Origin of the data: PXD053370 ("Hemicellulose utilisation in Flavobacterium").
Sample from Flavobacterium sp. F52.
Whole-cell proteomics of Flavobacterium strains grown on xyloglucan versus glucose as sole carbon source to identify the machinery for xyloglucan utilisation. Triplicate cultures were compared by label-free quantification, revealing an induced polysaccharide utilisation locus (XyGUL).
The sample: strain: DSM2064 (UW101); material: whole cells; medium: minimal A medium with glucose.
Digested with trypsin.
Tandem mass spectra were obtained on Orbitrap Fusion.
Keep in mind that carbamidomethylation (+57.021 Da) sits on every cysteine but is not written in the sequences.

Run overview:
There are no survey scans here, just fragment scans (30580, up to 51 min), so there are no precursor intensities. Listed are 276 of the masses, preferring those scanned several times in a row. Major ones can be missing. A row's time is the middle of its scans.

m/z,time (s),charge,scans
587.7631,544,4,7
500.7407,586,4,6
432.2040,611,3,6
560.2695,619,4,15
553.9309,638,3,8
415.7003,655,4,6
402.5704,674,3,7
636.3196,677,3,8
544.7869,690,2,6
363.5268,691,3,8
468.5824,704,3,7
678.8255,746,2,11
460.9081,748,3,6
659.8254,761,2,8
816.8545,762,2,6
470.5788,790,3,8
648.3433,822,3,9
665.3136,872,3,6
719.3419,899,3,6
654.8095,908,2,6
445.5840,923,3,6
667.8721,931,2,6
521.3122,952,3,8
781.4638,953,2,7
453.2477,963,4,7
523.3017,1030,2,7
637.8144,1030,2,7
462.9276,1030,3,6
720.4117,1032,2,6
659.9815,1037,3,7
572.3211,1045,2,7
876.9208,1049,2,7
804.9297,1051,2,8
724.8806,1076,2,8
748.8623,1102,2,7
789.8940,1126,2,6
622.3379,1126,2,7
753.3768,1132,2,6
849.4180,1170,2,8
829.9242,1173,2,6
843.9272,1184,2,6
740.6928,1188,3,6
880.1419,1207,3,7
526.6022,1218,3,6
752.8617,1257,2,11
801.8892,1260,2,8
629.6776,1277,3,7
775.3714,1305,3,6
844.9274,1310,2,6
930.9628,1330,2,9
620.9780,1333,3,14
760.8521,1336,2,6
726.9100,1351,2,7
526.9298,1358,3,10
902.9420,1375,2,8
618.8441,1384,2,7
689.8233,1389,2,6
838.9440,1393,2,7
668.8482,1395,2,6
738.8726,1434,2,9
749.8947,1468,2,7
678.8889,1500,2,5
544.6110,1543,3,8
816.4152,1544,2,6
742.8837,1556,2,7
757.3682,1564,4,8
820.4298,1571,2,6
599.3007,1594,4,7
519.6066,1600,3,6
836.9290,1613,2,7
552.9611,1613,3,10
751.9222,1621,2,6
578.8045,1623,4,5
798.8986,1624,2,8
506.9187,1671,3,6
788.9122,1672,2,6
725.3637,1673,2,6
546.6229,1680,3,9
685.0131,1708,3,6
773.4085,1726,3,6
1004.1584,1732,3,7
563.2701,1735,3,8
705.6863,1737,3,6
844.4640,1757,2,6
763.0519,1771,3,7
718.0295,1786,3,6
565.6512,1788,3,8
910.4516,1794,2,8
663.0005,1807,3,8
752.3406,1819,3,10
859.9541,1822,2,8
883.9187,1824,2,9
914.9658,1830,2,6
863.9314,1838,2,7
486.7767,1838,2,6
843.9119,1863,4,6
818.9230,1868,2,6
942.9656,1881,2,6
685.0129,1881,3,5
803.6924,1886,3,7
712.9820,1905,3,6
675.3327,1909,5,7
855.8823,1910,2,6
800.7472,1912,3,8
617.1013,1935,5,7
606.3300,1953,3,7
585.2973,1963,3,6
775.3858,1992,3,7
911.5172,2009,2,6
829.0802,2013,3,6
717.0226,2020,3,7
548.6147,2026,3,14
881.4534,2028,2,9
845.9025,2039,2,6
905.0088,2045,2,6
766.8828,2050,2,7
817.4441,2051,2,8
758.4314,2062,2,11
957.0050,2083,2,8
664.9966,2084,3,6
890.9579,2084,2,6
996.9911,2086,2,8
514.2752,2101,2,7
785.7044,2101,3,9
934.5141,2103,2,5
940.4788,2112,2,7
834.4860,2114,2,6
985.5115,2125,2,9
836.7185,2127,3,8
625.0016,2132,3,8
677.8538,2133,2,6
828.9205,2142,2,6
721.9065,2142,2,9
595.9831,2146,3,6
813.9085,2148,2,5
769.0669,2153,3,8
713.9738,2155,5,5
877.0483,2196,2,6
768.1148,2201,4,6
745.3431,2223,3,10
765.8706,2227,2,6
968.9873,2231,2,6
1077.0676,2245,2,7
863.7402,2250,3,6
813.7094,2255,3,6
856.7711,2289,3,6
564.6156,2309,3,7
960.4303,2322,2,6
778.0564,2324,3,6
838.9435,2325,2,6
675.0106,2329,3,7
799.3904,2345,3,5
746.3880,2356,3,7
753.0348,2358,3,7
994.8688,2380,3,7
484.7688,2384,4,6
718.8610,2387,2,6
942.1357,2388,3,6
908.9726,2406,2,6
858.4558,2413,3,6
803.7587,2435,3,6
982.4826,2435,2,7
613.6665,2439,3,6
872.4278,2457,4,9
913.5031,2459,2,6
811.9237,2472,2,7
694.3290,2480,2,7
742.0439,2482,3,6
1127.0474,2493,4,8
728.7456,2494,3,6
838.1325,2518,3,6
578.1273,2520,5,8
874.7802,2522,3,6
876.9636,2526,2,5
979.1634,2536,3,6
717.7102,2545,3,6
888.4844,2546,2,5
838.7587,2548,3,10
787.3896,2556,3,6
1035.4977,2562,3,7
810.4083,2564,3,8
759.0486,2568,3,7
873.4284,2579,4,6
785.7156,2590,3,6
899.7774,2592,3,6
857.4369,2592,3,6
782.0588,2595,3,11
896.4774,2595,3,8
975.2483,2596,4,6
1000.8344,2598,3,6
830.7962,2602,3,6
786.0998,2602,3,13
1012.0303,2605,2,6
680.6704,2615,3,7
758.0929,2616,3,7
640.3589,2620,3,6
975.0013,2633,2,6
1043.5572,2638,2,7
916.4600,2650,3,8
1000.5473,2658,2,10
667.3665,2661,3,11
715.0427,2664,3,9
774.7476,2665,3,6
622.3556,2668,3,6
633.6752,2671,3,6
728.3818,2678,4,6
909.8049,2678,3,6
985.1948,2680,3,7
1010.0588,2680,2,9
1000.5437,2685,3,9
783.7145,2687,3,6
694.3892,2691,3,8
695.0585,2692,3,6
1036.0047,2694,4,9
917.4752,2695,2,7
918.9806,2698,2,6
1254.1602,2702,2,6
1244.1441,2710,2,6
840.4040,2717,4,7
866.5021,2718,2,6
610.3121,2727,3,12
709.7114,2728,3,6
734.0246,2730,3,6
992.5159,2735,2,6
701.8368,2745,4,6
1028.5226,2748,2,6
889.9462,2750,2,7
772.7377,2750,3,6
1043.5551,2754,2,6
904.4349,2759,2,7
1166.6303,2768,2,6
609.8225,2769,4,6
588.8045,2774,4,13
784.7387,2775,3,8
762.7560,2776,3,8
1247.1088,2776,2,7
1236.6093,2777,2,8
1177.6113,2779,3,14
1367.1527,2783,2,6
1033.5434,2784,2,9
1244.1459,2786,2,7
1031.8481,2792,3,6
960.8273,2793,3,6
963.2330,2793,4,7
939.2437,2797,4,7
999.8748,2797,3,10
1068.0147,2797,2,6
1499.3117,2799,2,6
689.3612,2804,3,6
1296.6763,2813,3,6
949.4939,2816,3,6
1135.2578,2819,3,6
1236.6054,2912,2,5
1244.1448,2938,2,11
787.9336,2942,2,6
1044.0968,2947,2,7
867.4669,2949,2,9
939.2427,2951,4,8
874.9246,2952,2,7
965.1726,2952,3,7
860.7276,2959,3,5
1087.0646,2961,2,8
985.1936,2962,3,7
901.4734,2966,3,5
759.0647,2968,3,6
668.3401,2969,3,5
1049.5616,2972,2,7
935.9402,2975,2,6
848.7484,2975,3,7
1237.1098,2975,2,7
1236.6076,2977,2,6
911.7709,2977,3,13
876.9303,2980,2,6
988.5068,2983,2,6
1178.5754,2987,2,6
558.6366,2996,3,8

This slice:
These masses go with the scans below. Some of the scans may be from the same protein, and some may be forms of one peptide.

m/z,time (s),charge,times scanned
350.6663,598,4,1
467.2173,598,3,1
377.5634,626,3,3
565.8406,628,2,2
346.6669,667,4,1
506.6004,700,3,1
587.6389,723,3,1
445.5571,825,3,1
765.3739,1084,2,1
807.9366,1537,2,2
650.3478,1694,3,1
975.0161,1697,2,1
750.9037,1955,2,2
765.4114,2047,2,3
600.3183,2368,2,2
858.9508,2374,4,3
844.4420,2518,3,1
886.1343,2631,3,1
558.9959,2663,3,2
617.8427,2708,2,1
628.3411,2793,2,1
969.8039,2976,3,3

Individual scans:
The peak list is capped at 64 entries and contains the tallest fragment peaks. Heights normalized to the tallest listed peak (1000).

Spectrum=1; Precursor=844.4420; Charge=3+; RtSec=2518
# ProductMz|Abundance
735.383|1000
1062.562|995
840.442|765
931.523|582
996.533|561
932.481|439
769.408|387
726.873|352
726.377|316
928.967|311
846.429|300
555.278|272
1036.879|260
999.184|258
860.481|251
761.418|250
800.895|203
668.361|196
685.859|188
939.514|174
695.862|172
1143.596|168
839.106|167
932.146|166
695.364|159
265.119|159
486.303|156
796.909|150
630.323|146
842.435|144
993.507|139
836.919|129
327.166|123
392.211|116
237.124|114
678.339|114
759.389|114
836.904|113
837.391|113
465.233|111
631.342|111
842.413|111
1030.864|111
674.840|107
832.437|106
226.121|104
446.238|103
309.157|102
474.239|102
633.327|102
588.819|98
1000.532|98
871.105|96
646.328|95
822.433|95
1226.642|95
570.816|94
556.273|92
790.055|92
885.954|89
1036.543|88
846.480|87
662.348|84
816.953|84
Identified fragments:
mz,ion
392.21,y4+
555.28,y5+ +Y
668.36,y6+ +I
769.41,y7+ +T
840.44,y8+ +A
939.51,y9+ +V
996.53,y10+ +G
1143.60,y11+ +F
735.38,y14++ +PQT
800.90,y15++ +M
885.95,y17++ +VA
662.35,b6+
761.42,b7+ +V
860.48,b8+ +V
931.52,b9+ +A
1062.56,b10+ +M
796.91,b15++
846.43,b16++ +V
932.48,b18++ +AT
822.43,y8-H2O+
1226.64,y12-H2O+
678.34,y13-NH3++
726.38,y14-H2O++
726.87,y14-NH3++
685.86,b13-H2O++
759.39,b14-H2O++
309.16,int PQT-H2O
327.17,int PQT
465.23,int TIYS
630.32,int PQTFGV
Top candidate: KTGFIDVVAMPQTFGVATIYSASK
Probability: 99%
Runners-up: none
Protein: Demethylmenaquinone methyltransferase (ubiE, A0A1G5AYG2, Flavobacterium anhuiense)

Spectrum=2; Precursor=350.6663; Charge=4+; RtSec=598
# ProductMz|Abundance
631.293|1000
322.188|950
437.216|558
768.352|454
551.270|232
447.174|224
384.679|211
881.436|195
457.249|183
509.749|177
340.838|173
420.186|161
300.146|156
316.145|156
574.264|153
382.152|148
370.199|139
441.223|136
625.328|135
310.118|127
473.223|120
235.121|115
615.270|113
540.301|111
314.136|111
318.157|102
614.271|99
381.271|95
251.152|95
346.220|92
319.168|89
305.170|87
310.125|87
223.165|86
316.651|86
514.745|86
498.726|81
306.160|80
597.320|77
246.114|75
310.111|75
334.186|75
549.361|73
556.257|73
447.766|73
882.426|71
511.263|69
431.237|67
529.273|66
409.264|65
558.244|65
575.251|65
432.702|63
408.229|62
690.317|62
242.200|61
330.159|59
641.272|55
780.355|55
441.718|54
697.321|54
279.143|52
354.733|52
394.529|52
Identified fragments:
mz,ion
322.19,y2+ +FR
437.22,y3+ +D
574.26,y4+ +H
631.29,y5+ +G
768.35,y6+ +H
384.68,y6++
881.44,y7+ +L
441.22,y7++
509.75,y8++ +H
235.12,b2+ +HP
382.15,b3+ +M[Oxidation]
316.65,b5++ +HL
420.19,y3-NH3+
556.26,y4-H2O+
614.27,y5-NH3+
432.70,y7-NH3++
318.16,b3-CH4SO+
473.22,b8-H2O++
251.15,int HL
447.17,int HGHD
Top candidate: HPM[Oxidation]HLHGHDFR
Probability: 99%
Runners-up: none
Protein: Copper-resistance protein, CopA family (SAMN02927916_3768, A0ABY0M0C3, Flavobacterium anhuiense)

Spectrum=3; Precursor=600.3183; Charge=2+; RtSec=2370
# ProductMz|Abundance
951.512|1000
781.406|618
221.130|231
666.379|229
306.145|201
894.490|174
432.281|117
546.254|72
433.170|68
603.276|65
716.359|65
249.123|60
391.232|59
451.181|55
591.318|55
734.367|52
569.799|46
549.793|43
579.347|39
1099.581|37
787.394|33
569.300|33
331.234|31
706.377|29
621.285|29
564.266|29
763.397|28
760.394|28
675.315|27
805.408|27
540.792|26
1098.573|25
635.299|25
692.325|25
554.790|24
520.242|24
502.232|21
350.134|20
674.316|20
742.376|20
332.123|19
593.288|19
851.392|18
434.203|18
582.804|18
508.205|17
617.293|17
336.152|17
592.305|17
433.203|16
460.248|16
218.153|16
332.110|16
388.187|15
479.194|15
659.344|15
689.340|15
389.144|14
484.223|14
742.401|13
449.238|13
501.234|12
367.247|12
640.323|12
Identified fragments:
mz,ion
218.15,y2+ +AK
331.23,y3+ +L
432.28,y4+ +T
579.35,y5+ +F
666.38,y6+ +S
781.41,y7+ +D
894.49,y8+ +I
951.51,y9+ +G
1098.57,y10+ +F
549.79,y10++
249.12,b2+ +TF
306.15,b3+ +G
621.29,b6+ +IDS
763.40,y7-H2O+
540.79,y10-H2O++
603.28,b6-H2O+
851.39,b8-H2O+
221.13,a2+
593.29,a6+
591.32,prec-H2O++
332.12,int DSF-H2O
336.15,int SFT
350.13,int DSF
449.24,int SFTL
451.18,int DSFT
Top candidate: TFGIDSFTLAK
Probability: 99%
Runners-up: none

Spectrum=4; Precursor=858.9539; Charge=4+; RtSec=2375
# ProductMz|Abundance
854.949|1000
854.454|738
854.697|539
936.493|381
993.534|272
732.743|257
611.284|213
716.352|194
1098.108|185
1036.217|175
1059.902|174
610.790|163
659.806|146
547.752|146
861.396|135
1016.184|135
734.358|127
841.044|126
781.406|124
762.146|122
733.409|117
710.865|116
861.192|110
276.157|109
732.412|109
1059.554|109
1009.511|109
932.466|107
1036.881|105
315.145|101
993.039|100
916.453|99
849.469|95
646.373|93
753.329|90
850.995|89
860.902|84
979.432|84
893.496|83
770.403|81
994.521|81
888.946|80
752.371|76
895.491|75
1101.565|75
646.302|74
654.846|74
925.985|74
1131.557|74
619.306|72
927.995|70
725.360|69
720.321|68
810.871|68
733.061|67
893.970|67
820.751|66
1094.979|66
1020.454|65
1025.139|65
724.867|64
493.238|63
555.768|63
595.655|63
Identified fragments:
mz,ion
276.16,y2+ +KE
646.37,y5+ +KIE
849.47,y15++
595.66,y16+++ +S
936.49,y17++ +S
993.04,y18++ +L
1098.11,y20++ +PL
732.41,y20+++
1059.55,y29+++
752.37,b7+
555.77,b10++ +PFN
724.87,b13++ +QPL
781.41,b14++ +L
932.47,b18++
928.00,y17-NH3++
734.36,b7-H2O+
610.79,b11-H2O++
611.28,b11-NH3++
659.81,b12-NH3++
716.35,b13-NH3++
854.45,prec-H2O++++
854.70,prec-NH3++++
732.74,y20+++ isotope
854.95,prec-NH3++++ isotope
Top candidate: QQASISHPFNQPLLSSGALQIEETPIKIEKE
Probability: 90%
Runners-up: none

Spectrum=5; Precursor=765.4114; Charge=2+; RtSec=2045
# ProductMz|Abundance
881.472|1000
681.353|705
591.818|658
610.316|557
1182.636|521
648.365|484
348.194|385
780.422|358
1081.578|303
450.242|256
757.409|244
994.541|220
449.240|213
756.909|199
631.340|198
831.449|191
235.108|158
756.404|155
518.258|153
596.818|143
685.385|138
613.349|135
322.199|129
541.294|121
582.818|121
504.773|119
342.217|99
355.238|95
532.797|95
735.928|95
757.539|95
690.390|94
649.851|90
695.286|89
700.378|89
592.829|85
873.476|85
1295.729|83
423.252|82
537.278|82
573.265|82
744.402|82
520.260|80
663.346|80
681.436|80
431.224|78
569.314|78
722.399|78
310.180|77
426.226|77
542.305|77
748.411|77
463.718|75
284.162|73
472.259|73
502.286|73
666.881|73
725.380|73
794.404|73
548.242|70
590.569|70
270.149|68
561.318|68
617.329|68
Identified fragments:
mz,ion
310.18,y2+ +YK
610.32,y5+ +GKD
681.35,y6+ +A
780.42,y7+ +V
881.47,y8+ +T
994.54,y9+ +L
1081.58,y10+ +S
541.29,y10++
1182.64,y11+ +T
591.82,y11++
1295.73,y12+ +L
648.37,y12++
235.11,b2+ +SF
348.19,b3+ +L
449.24,b4+ +T
663.35,y6-H2O+
582.82,y11-H2O++
431.22,b4-H2O+
518.26,b5-H2O+
631.34,b6-H2O+
831.45,b8-H2O+
756.40,prec-H2O++
756.91,prec-NH3++
757.41,prec-NH3++ isotope
Top candidate: SFLTSLTVAGKDYK
Probability: 99%
Runners-up: none

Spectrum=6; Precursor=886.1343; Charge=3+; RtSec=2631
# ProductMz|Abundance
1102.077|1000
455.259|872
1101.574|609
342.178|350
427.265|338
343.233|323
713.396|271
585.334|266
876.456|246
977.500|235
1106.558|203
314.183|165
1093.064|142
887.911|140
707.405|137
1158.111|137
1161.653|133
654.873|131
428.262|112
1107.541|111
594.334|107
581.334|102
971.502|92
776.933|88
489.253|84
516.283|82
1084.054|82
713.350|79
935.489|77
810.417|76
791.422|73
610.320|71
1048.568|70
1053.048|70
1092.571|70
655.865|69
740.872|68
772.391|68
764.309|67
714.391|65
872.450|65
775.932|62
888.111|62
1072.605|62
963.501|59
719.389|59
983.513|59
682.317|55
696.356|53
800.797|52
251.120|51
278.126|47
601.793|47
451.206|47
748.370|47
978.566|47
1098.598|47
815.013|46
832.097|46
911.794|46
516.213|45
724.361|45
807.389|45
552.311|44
Identified fragments:
mz,ion
343.23,y3+ +PVK
585.33,y5+ +NQ
713.40,y6+ +Q
876.46,y7+ +Y
977.50,y8+ +T
489.25,y8++
1106.56,y9+ +E
610.32,y10++ +I
748.37,y12++ +FE
1053.05,y18++
1101.57,y19++ +P
1158.11,y20++ +I
342.18,b5+
455.26,b6+ +I
552.31,b7+ +P
935.49,b11+
1048.57,b12+ +L
1161.65,b13+ +I
696.36,y6-NH3+
1092.57,y19-H2O++
1093.06,y19-NH3++
314.18,a5+
427.27,a6+
1102.08,y19++ isotope
Top candidate: GAGGVIPPNATLIFEIETYQNQPVK
Probability: 99%
Runners-up: none

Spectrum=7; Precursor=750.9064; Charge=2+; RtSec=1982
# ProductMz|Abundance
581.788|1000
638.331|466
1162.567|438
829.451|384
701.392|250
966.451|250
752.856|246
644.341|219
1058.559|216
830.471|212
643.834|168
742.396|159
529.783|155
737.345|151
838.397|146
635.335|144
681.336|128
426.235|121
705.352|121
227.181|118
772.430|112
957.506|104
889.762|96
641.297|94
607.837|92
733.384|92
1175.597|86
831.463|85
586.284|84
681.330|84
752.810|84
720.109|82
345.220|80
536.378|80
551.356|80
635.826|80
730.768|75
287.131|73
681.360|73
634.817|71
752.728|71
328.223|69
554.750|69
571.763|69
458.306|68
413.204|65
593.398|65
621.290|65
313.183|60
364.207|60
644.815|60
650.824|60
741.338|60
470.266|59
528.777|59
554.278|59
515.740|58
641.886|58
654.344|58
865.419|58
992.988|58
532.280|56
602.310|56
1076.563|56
Identified fragments:
mz,ion
345.22,y3+ +IGR
458.31,y4+ +L
701.39,y6+ +DQ
772.43,y7+ +A
829.45,y8+ +G
957.51,y9+ +Q
1058.56,y10+ +T
529.78,y10++
643.83,y12++ +LD
328.22,b3+ +TIL
654.34,b6-H2O+
742.40,prec-NH3++
644.34,y12++ isotope
Top candidate: TILDTQGADQLIGR
Probability: 90%
Runners-up: none
Protein: DNA segregation ATPase FtsK/SpoIIIE, S-DNA-T family (SAMN02927916_1805, A0ABY0LNP1, Flavobacterium anhuiense)
Probable co-eluting peptide: IILPVGATPTDYNK, 2+, precursor 751.41. Ions: b5+ 536.38, b6+ 593.40, y6+ 737.35, y7+ 838.40, y9+ 966.45, y11+ 1162.57

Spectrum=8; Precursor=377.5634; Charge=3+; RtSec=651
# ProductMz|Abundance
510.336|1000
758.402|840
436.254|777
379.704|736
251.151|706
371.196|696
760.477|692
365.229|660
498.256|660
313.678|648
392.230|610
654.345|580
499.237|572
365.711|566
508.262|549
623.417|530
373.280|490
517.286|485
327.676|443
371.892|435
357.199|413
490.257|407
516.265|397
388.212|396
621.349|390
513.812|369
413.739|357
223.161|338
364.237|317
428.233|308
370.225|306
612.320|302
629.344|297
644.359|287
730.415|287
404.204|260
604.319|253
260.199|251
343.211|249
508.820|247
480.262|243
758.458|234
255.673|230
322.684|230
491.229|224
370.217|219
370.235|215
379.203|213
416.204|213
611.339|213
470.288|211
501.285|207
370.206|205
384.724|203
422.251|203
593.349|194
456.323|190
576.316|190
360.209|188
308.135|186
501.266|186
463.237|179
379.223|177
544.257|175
Identified fragments:
mz,ion
260.20,y2+ +IK
373.28,y3+ +I
510.34,y4+ +H
255.67,y4++
623.42,y5+ +L
760.48,y6+ +H
508.82,y8++ +KQ
508.26,b4+
621.35,b5+ +L
758.40,b6+ +H
379.70,b6++
436.25,b7++ +I
490.26,b4-H2O+
491.23,b4-NH3+
604.32,b5-NH3+
371.20,b6-NH3++
343.21,a3+
593.35,a5+
371.89,prec-NH3+++
516.27,int QHLH
Top candidate: NKQHLHIIK
Probability: 99%
Runners-up: none

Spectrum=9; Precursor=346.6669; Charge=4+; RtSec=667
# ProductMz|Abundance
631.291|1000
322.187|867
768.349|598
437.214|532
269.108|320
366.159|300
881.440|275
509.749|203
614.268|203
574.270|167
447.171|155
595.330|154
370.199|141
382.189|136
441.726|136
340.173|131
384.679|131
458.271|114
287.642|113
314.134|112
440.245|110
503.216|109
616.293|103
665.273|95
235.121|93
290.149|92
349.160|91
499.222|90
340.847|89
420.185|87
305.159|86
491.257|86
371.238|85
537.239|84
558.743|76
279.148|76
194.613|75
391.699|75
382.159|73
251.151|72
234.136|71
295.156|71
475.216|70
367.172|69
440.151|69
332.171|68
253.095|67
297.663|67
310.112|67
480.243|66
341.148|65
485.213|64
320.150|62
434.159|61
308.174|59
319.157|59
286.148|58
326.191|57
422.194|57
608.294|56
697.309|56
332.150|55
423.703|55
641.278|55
Compared with scan 2, the neutral mass is about 16.00 Da lighter. The peaks in common include that scan's y2+, y3+, y4+, y5+, y6+, y6++, y7+ and y8++. Moved by the same mass: that scan's b3+ to 366.16.
Identified fragments:
mz,ion
322.19,y2+ +FR
437.21,y3+ +D
574.27,y4+ +H
287.64,y4++
631.29,y5+ +G
768.35,y6+ +H
384.68,y6++
881.44,y7+ +L
509.75,y8++ +H
340.17,y8+++
235.12,b2+ +HP
366.16,b3+ +M
503.22,b4+ +H
616.29,b5+ +L
305.16,y2-NH3+
420.19,y3-NH3+
614.27,y5-NH3+
485.21,b4-H2O+
251.15,int HL
253.10,int HD
269.11,int MH
310.11,int GHD
382.19,int MHL
447.17,int HGHD
Top candidate: HPMHLHGHDFR
Probability: 99%
Runners-up: none
Protein: Copper-resistance protein, CopA family (SAMN02927916_3768, A0ABY0M0C3, Flavobacterium anhuiense)

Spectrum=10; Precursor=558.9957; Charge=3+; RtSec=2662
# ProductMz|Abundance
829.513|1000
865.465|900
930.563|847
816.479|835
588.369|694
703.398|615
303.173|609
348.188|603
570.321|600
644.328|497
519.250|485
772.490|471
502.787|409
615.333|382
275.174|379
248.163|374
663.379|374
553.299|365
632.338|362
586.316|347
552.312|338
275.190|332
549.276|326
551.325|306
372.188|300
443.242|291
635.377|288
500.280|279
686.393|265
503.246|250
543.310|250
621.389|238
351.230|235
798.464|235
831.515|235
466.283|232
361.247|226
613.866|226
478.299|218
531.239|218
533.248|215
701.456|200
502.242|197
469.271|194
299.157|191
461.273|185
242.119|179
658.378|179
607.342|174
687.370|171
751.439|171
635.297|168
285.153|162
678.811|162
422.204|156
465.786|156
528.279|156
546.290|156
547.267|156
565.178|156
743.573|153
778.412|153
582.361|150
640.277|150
Identified fragments:
mz,ion
248.16,y2+ +TK
361.25,y3+ +I
588.37,y5+ +NI
701.46,y6+ +I
351.23,y6++
772.49,y7+ +A
829.51,y8+ +G
930.56,y9+ +T
465.79,y9++
632.34,b6+
613.87,y12-H2O++
528.28,b5-NH3+
372.19,int GINS
Top candidate: IFGINSLTGAINIITK
Probability: 99%
Runners-up: none

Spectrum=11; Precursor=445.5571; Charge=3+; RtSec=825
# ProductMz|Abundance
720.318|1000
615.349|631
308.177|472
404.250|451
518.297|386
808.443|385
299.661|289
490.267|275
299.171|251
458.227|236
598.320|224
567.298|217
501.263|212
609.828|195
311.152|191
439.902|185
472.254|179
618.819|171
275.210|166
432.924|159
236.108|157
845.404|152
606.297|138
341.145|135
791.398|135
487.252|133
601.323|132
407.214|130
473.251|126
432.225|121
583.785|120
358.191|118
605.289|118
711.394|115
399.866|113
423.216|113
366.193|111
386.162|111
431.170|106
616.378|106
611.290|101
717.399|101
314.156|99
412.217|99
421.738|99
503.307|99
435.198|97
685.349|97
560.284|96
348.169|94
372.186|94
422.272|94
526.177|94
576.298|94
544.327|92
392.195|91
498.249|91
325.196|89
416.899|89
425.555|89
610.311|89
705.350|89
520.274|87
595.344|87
Identified fragments:
mz,ion
275.21,y2+ +KK
404.25,y3+ +E
518.30,y4+ +N
615.35,y5+ +P
308.18,y5++
845.40,y7+ +DD
358.19,y9+++ +KV
610.31,y10++ +F
407.21,y10+++
490.27,b4+
605.29,b5+ +D
720.32,b6+ +D
501.26,y4-NH3+
598.32,y5-NH3+
299.17,y5-H2O++
299.66,y5-NH3++
601.32,y10-H2O++
472.25,b4-H2O+
341.15,int PNE
372.19,int NEK
458.23,int KVDD
Top candidate: DFKVDDPNEKK
Probability: 99%
Runners-up: none

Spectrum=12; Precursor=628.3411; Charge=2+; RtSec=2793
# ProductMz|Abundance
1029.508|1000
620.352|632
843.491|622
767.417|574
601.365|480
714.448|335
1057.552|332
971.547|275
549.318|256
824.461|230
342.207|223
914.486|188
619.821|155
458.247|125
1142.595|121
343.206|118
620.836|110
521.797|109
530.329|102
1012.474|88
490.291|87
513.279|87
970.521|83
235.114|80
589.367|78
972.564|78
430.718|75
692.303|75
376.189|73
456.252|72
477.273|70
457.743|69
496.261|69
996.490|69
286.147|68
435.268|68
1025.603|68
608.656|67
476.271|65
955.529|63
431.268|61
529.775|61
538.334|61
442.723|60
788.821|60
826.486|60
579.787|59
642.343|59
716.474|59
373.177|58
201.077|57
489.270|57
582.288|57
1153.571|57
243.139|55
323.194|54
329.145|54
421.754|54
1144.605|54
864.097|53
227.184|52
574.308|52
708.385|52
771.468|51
Identified fragments:
mz,ion
435.27,y3+ +LFR
549.32,y4+ +N
620.35,y5+ +A
767.42,y6+ +F
914.49,y7+ +F
457.74,y7++
1029.51,y8+ +D
1142.60,y9+ +L
342.21,b3+ +ILD
489.27,b4+ +F
1012.47,y8-NH3+
619.82,prec-NH3++
Top candidate: ILDFFANLFR
Probability: 99%
Runners-up: none

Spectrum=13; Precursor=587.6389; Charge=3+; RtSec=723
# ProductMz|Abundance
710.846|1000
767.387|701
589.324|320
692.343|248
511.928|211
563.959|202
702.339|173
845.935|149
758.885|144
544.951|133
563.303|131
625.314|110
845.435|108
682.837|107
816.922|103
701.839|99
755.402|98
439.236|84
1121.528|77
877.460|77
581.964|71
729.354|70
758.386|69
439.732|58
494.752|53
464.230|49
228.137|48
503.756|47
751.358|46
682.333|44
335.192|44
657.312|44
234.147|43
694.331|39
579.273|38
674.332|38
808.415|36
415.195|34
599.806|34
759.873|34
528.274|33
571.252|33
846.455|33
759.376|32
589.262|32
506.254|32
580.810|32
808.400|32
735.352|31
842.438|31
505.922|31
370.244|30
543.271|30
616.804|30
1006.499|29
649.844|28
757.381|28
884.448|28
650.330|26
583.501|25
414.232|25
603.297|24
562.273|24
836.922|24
Identified fragments:
mz,ion
234.15,y2+ +SK
335.19,y3+ +T
464.23,y4+ +E
563.30,y5+ +V
692.34,y6+ +E
877.46,y8+ +GK
439.24,y8++
1006.50,y9+ +E
503.76,y9++
1121.53,y10+ +D
625.31,y11++ +K
682.33,y12++ +N
710.85,y13++ +G
767.39,y14++ +I
511.93,y14+++
816.92,y15++ +V
544.95,y15+++
845.44,y16++ +G
563.96,y16+++
228.14,b3+ +AGV
755.40,b8+
884.45,b9+ +E
599.81,b12++ +GKE
674.33,y6-H2O+
494.75,y9-H2O++
616.80,y11-NH3++
701.84,y13-H2O++
702.34,y13-NH3++
758.39,y14-H2O++
758.89,y14-NH3++
808.42,y15-NH3++
836.92,y16-NH3++
581.96,prec-NH3+++
414.23,int GKEV
415.20,int GNKD
845.94,y16++ isotope
Top candidate: AGVIGNKDEGKEVETSK
Probability: 99%
Runners-up: none

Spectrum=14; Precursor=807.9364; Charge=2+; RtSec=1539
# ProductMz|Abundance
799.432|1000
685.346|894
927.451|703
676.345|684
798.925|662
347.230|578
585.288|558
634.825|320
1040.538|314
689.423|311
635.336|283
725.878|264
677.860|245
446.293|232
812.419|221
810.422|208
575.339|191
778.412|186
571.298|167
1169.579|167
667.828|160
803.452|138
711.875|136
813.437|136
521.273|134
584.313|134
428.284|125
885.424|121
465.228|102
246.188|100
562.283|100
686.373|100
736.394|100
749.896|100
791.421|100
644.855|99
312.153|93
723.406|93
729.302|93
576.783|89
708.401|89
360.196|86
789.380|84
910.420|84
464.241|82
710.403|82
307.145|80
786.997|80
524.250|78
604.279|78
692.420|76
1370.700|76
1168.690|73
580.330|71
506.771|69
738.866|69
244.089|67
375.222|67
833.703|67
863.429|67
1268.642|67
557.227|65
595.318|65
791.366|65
Identified fragments:
mz,ion
347.23,y3+ +TVK
446.29,y4+ +V
575.34,y5+ +E
803.45,y7+ +DI
584.31,b5+
812.42,b7+ +ID
927.45,b8+ +D
1040.54,b9+ +I
1169.58,b10+ +E
585.29,b10++
1268.64,b11+ +V
634.83,b11++
685.35,b12++ +T
428.28,y4-H2O+
910.42,b8-NH3+
576.78,b10-NH3++
676.35,b12-H2O++
725.88,b13-H2O++
798.93,prec-H2O++
799.43,prec-NH3++
Top candidate: RPTQTIDDIEVTVK
Probability: 99%
Runners-up: none

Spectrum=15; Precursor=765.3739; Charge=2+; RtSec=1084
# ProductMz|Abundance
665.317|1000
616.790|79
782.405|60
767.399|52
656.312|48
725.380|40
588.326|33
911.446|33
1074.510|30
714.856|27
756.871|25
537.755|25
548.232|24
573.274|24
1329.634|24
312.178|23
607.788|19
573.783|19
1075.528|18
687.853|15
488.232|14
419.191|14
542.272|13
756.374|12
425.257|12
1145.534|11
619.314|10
Identified fragments:
mz,ion
312.18,y2+ +HR
425.26,y3+ +L
588.33,y4+ +Y
725.38,y5+ +H
782.41,y6+ +G
911.45,y7+ +E
1074.51,y8+ +Y
537.76,y8++
1145.53,y9+ +A
573.27,y9++
616.79,y10++ +S
1329.63,y11+ +P
665.32,y11++
714.86,y12++ +V
619.31,b6+
607.79,y10-H2O++
656.31,y11-H2O++
756.37,prec-H2O++
756.87,prec-NH3++
419.19,int PSAY
548.23,int PSAYE
Top candidate: TVPSAYEGHYLHR
Probability: 99%
Runners-up: none
Protein: Zinc carboxypeptidase (BB050_00038, A0AAC9CWA4, Flavobacterium anhuiense)

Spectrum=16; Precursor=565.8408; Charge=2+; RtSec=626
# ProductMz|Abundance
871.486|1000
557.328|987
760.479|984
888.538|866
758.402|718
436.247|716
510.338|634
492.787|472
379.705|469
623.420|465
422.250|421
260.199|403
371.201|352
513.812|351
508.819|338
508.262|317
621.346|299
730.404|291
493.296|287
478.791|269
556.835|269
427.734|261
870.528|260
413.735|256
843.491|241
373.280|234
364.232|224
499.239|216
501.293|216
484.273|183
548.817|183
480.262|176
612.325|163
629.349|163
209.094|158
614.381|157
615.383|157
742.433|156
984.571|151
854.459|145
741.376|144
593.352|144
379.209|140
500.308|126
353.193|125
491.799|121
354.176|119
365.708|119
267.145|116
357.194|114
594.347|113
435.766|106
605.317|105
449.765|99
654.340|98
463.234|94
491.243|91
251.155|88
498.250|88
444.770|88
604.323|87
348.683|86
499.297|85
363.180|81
Same neutral mass as scan 8, in a different charge state and at about the same time. Shared peaks include scan 8's b6++, b7++, y2+, y3+, y4+, y5+, y6+ and y8++.
Identified fragments:
mz,ion
260.20,y2+ +IK
373.28,y3+ +I
510.34,y4+ +H
623.42,y5+ +L
760.48,y6+ +H
888.54,y7+ +Q
444.77,y7++
508.82,y8++ +K
371.20,b3+ +NKQ
508.26,b4+ +H
621.35,b5+ +L
758.40,b6+ +H
379.71,b6++
871.49,b7+ +I
436.25,b7++
984.57,b8+ +I
492.79,b8++
500.31,y8-NH3++
353.19,b3-H2O+
354.18,b3-NH3+
604.32,b5-NH3+
741.38,b6-NH3+
854.46,b7-NH3+
427.73,b7-NH3++
484.27,b8-NH3++
480.26,a4+
593.35,a5+
730.40,a6+
843.49,a7+
556.84,prec-H2O++
557.33,prec-NH3++
364.23,int LHI
379.21,int QHL
501.29,int HLHI
Top candidate: NKQHLHIIK
Probability: 99%
Runners-up: none

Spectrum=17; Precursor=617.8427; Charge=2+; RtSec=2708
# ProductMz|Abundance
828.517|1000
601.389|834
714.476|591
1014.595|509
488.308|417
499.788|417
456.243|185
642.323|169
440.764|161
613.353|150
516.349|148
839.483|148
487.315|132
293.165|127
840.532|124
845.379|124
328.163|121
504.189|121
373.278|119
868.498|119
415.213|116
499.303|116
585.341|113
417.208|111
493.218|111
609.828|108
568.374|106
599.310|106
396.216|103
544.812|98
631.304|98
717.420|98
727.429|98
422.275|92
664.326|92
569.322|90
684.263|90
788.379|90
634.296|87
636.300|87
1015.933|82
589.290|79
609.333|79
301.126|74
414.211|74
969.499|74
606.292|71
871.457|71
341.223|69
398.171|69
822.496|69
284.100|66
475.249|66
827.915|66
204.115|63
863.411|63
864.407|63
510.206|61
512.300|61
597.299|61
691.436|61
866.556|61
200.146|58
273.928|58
Identified fragments:
mz,ion
373.28,y3+ +LLK
488.31,y4+ +D
601.39,y5+ +I
714.48,y6+ +I
828.52,y7+ +N
1014.60,y8+ +W
634.30,b5+
504.19,b4-NH3+
845.38,b7-NH3+
609.33,prec-NH3++
301.13,int WN
414.21,int WNI
456.24,int NIID
Top candidate: GYWNIIDLLK
Probability: 99%
Runners-up: none
Protein: Zinc carboxypeptidase (BB050_00038, A0AAC9CWA4, Flavobacterium anhuiense)

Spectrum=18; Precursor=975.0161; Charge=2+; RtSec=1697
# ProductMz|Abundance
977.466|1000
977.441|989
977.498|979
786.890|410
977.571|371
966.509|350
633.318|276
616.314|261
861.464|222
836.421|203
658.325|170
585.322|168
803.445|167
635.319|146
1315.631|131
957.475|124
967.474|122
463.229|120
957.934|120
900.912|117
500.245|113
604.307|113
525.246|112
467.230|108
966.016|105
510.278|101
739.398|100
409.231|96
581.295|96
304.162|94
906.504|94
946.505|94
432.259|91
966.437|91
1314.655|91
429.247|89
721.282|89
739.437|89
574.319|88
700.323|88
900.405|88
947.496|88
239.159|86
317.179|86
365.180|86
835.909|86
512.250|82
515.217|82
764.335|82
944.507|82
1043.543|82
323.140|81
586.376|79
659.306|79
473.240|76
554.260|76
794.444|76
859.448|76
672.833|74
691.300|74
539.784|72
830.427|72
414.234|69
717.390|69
Identified fragments:
mz,ion
304.16,y2+ +ER
432.26,y3+ +K
906.50,y7+
739.40,y13++
803.45,y14++ +K
585.32,b5+
830.43,b8+ +GTS
1043.54,b10+ +NV
794.44,y14-H2O++
966.02,prec-H2O++
966.51,prec-NH3++
Top candidate: LDDKLGTSNVFIVDKER
Probability: 90%
Runners-up: none

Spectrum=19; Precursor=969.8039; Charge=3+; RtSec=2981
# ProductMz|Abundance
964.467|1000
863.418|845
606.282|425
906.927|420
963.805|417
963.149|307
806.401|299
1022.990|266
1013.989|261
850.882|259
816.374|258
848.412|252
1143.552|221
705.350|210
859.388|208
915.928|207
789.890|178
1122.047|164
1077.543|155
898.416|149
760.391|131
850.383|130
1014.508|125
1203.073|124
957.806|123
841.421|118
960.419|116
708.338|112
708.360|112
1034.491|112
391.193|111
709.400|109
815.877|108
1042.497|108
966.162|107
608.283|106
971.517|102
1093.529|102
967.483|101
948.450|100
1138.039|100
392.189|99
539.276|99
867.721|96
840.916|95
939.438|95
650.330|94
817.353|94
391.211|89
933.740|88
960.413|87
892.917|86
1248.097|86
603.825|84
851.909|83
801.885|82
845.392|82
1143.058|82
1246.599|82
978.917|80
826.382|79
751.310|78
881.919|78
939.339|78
Identified fragments:
mz,ion
391.19,y3+ +DTR
606.28,y5+ +SQ
705.35,y6+ +V
806.40,y7+ +T
863.42,y8+ +G
964.47,y9+ +T
1077.54,y10+ +L
539.28,y10++
1203.07,y21++
1246.60,y22++ +S
960.41,b9+
815.88,b15++
859.39,b16++ +S
915.93,b17++ +I
1022.99,b19++ +LT
851.91,y16-H2O++
850.38,b16-H2O++
850.88,b16-NH3++
906.93,b17-H2O++
1013.99,b19-H2O++
1042.50,b20-H2O++
1143.06,b22-NH3++
963.81,prec-H2O+++
Top candidate: SGASISYMYKVDAEQSILTGTVSQDTR
Probability: 90%
Runners-up: none

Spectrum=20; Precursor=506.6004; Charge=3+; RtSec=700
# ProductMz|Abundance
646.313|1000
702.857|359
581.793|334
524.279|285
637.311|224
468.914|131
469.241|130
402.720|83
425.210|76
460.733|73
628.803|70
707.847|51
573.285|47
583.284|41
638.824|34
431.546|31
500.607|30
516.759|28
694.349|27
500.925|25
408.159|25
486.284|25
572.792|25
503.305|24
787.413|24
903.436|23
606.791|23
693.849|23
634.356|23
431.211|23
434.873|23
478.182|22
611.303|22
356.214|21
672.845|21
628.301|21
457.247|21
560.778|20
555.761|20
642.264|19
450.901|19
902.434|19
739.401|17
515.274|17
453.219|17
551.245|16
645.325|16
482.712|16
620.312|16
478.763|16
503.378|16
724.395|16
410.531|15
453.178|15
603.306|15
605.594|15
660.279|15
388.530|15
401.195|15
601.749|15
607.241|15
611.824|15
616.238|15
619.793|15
Identified fragments:
mz,ion
503.31,y4+
402.72,y7++ +TAE
524.28,y9++ +KD
581.79,y10++ +D
646.31,y11++ +E
431.21,y11+++
702.86,y12++ +I
356.21,b3+ +LIE
902.43,y8-NH3+
515.27,y9-H2O++
572.79,y10-H2O++
573.29,y10-NH3++
637.31,y11-H2O++
693.85,y12-H2O++
694.35,y12-NH3++
500.93,prec-NH3+++
431.55,y11+++ isotope
Top candidate: LIEDKDTAETARR
Probability: 99%
Runners-up: none

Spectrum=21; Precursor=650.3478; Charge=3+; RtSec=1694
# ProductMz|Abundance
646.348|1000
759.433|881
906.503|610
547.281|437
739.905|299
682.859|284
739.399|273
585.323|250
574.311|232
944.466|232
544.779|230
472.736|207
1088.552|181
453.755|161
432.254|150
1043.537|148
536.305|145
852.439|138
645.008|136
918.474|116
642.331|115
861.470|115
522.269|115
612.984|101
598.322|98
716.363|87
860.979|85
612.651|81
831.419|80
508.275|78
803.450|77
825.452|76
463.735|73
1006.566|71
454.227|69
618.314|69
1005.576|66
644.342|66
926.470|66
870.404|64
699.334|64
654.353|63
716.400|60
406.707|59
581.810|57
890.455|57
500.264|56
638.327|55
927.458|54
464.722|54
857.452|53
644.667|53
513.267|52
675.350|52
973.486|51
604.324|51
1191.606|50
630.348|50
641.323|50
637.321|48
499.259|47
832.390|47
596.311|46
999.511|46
The same neutral mass as scan 18, at another charge and at about the same time. Recurring here: scan 18's b5+, b10+, y3+, y7+, y13++ and y14++.
Identified fragments:
mz,ion
432.25,y3+ +KER
547.28,y4+ +D
646.35,y5+ +V
759.43,y6+ +I
906.50,y7+ +F
453.76,y7++
1005.58,y8+ +V
654.35,y11++ +TSN
682.86,y12++ +G
739.40,y13++ +L
803.45,y14++ +K
574.31,y15+++ +D
918.47,y16++ +D
612.65,y16+++
585.32,b5+
944.47,b9+
472.74,b9++
1043.54,b10+ +V
522.27,b10++
852.44,y15-NH3++
454.23,b4-H2O+
406.71,b8-H2O++
463.74,b9-H2O++
513.27,b10-H2O++
644.34,prec-H2O+++
644.67,prec-NH3+++
612.98,y16+++ isotope
739.91,y13++ isotope
Top candidate: LDDKLGTSNVFIVDKER
Probability: 99%
Runners-up: none

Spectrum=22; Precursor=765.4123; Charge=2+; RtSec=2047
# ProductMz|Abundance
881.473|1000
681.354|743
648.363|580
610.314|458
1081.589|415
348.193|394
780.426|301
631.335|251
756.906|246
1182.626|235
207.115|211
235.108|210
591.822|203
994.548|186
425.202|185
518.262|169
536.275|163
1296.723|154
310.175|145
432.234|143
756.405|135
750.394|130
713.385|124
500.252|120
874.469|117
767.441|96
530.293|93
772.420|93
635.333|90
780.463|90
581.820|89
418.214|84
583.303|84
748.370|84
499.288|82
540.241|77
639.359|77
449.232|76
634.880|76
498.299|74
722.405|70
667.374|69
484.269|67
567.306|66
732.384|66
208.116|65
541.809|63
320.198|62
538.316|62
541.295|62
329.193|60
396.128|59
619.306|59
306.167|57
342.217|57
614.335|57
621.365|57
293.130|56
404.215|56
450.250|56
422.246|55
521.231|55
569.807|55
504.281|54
The same precursor as scan 5 and at about the same time. Recurring here: that scan's y7+, y8+, y9+, y10+, y10++, y11+, y11++ and y12++.
Identified fragments:
mz,ion
310.18,y2+ +YK
425.20,y3+ +D
610.31,y5+ +GK
681.35,y6+ +A
780.43,y7+ +V
881.47,y8+ +T
994.55,y9+ +L
1081.59,y10+ +S
541.30,y10++
1182.63,y11+ +T
591.82,y11++
648.36,y12++ +L
235.11,b2+ +SF
348.19,b3+ +L
449.23,b4+ +T
536.28,b5+ +S
750.39,b7+ +LT
432.23,y8-H2O++
583.30,y11-NH3++
639.36,y12-H2O++
713.39,y13-NH3++
518.26,b5-H2O+
631.34,b6-H2O+
732.38,b7-H2O+
207.12,a2+
320.20,a3+
722.41,a7+
756.41,prec-H2O++
756.91,prec-NH3++
Top candidate: SFLTSLTVAGKDYK
Probability: 99%
Runners-up: none

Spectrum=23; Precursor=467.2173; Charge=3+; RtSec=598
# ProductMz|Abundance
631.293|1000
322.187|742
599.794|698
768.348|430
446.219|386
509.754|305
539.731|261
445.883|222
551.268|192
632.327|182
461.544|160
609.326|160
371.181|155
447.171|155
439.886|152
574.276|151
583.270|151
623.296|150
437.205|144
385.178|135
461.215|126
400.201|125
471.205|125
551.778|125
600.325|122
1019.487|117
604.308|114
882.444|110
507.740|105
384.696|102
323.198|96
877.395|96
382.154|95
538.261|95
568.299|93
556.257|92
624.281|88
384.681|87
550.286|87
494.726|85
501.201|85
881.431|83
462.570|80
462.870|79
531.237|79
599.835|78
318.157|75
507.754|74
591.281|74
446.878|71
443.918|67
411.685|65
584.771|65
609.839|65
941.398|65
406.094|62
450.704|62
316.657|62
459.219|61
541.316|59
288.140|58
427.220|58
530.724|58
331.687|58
The same neutral mass as scan 2, at another charge and at about the same time. Recurring here: scan 2's b5++, y2+, y4+, y5+, y6+, y6++, y7+ and y8++.
Identified fragments:
mz,ion
322.19,y2+ +FR
574.28,y4+ +HD
631.29,y5+ +G
768.35,y6+ +H
384.68,y6++
881.43,y7+ +L
509.75,y8++ +H
583.27,y9++ +M[Oxidation]
382.15,b3+ +HPM[Oxidation]
316.66,b5++ +HL
385.18,b6++ +H
539.73,b9++ +GHD
556.26,y4-H2O+
551.27,y9-CH4SO++
318.16,b3-CH4SO+
501.20,b4-H2O+
568.30,b5-CH4SO+
530.72,b9-H2O++
461.22,prec-H2O+++
461.54,prec-NH3+++
447.17,int HGHD
Top candidate: HPM[Oxidation]HLHGHDFR
Probability: 99%
Runners-up: none
Protein: Copper-resistance protein, CopA family (SAMN02927916_3768, A0ABY0M0C3, Flavobacterium anhuiense)

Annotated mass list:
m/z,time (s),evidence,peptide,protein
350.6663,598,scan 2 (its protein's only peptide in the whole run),HPM[Oxidation]HLHGHDFR,"Copper-resistance protein, CopA family (A0ABY0M0C3) (rests on one peptide)"
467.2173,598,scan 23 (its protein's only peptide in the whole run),HPM[Oxidation]HLHGHDFR,"Copper-resistance protein, CopA family (A0ABY0M0C3) (rests on one peptide)"
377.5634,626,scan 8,NKQHLHIIK,-
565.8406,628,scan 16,NKQHLHIIK,-
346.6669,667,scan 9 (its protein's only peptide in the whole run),HPMHLHGHDFR,"Copper-resistance protein, CopA family (A0ABY0M0C3) (rests on one peptide)"
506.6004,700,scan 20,LIEDKDTAETARR,-
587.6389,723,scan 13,AGVIGNKDEGKEVETSK,-
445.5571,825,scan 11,DFKVDDPNEKK,-
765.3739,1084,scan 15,TVPSAYEGHYLHR,Zinc carboxypeptidase (A0AAC9CWA4)
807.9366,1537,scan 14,RPTQTIDDIEVTVK,-
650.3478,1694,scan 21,LDDKLGTSNVFIVDKER,-
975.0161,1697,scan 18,LDDKLGTSNVFIVDKER,-
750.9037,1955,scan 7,TILDTQGADQLIGR,"DNA segregation ATPase FtsK/SpoIIIE, S-DNA-T family (A0ABY0LNP1)"
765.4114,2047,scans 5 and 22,SFLTSLTVAGKDYK,-
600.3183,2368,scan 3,TFGIDSFTLAK,-
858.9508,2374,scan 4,QQASISHPFNQPLLSSGALQIEETPIKIEKE,-
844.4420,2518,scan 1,KTGFIDVVAMPQTFGVATIYSASK,ubiE
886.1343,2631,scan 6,GAGGVIPPNATLIFEIETYQNQPVK,-
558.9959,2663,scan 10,IFGINSLTGAINIITK,-
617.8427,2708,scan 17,GYWNIIDLLK,Zinc carboxypeptidase (A0AAC9CWA4)
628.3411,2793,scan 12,ILDFFANLFR,-
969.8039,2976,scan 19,SGASISYMYKVDAEQSILTGTVSQDTR,-

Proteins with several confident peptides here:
- Scans 15 and 17: 2 peptides of Zinc carboxypeptidase (BB050_00038, A0AAC9CWA4, Flavobacterium anhuiense). These scans cover residues 405-414 and 441-453 of its 575 residues.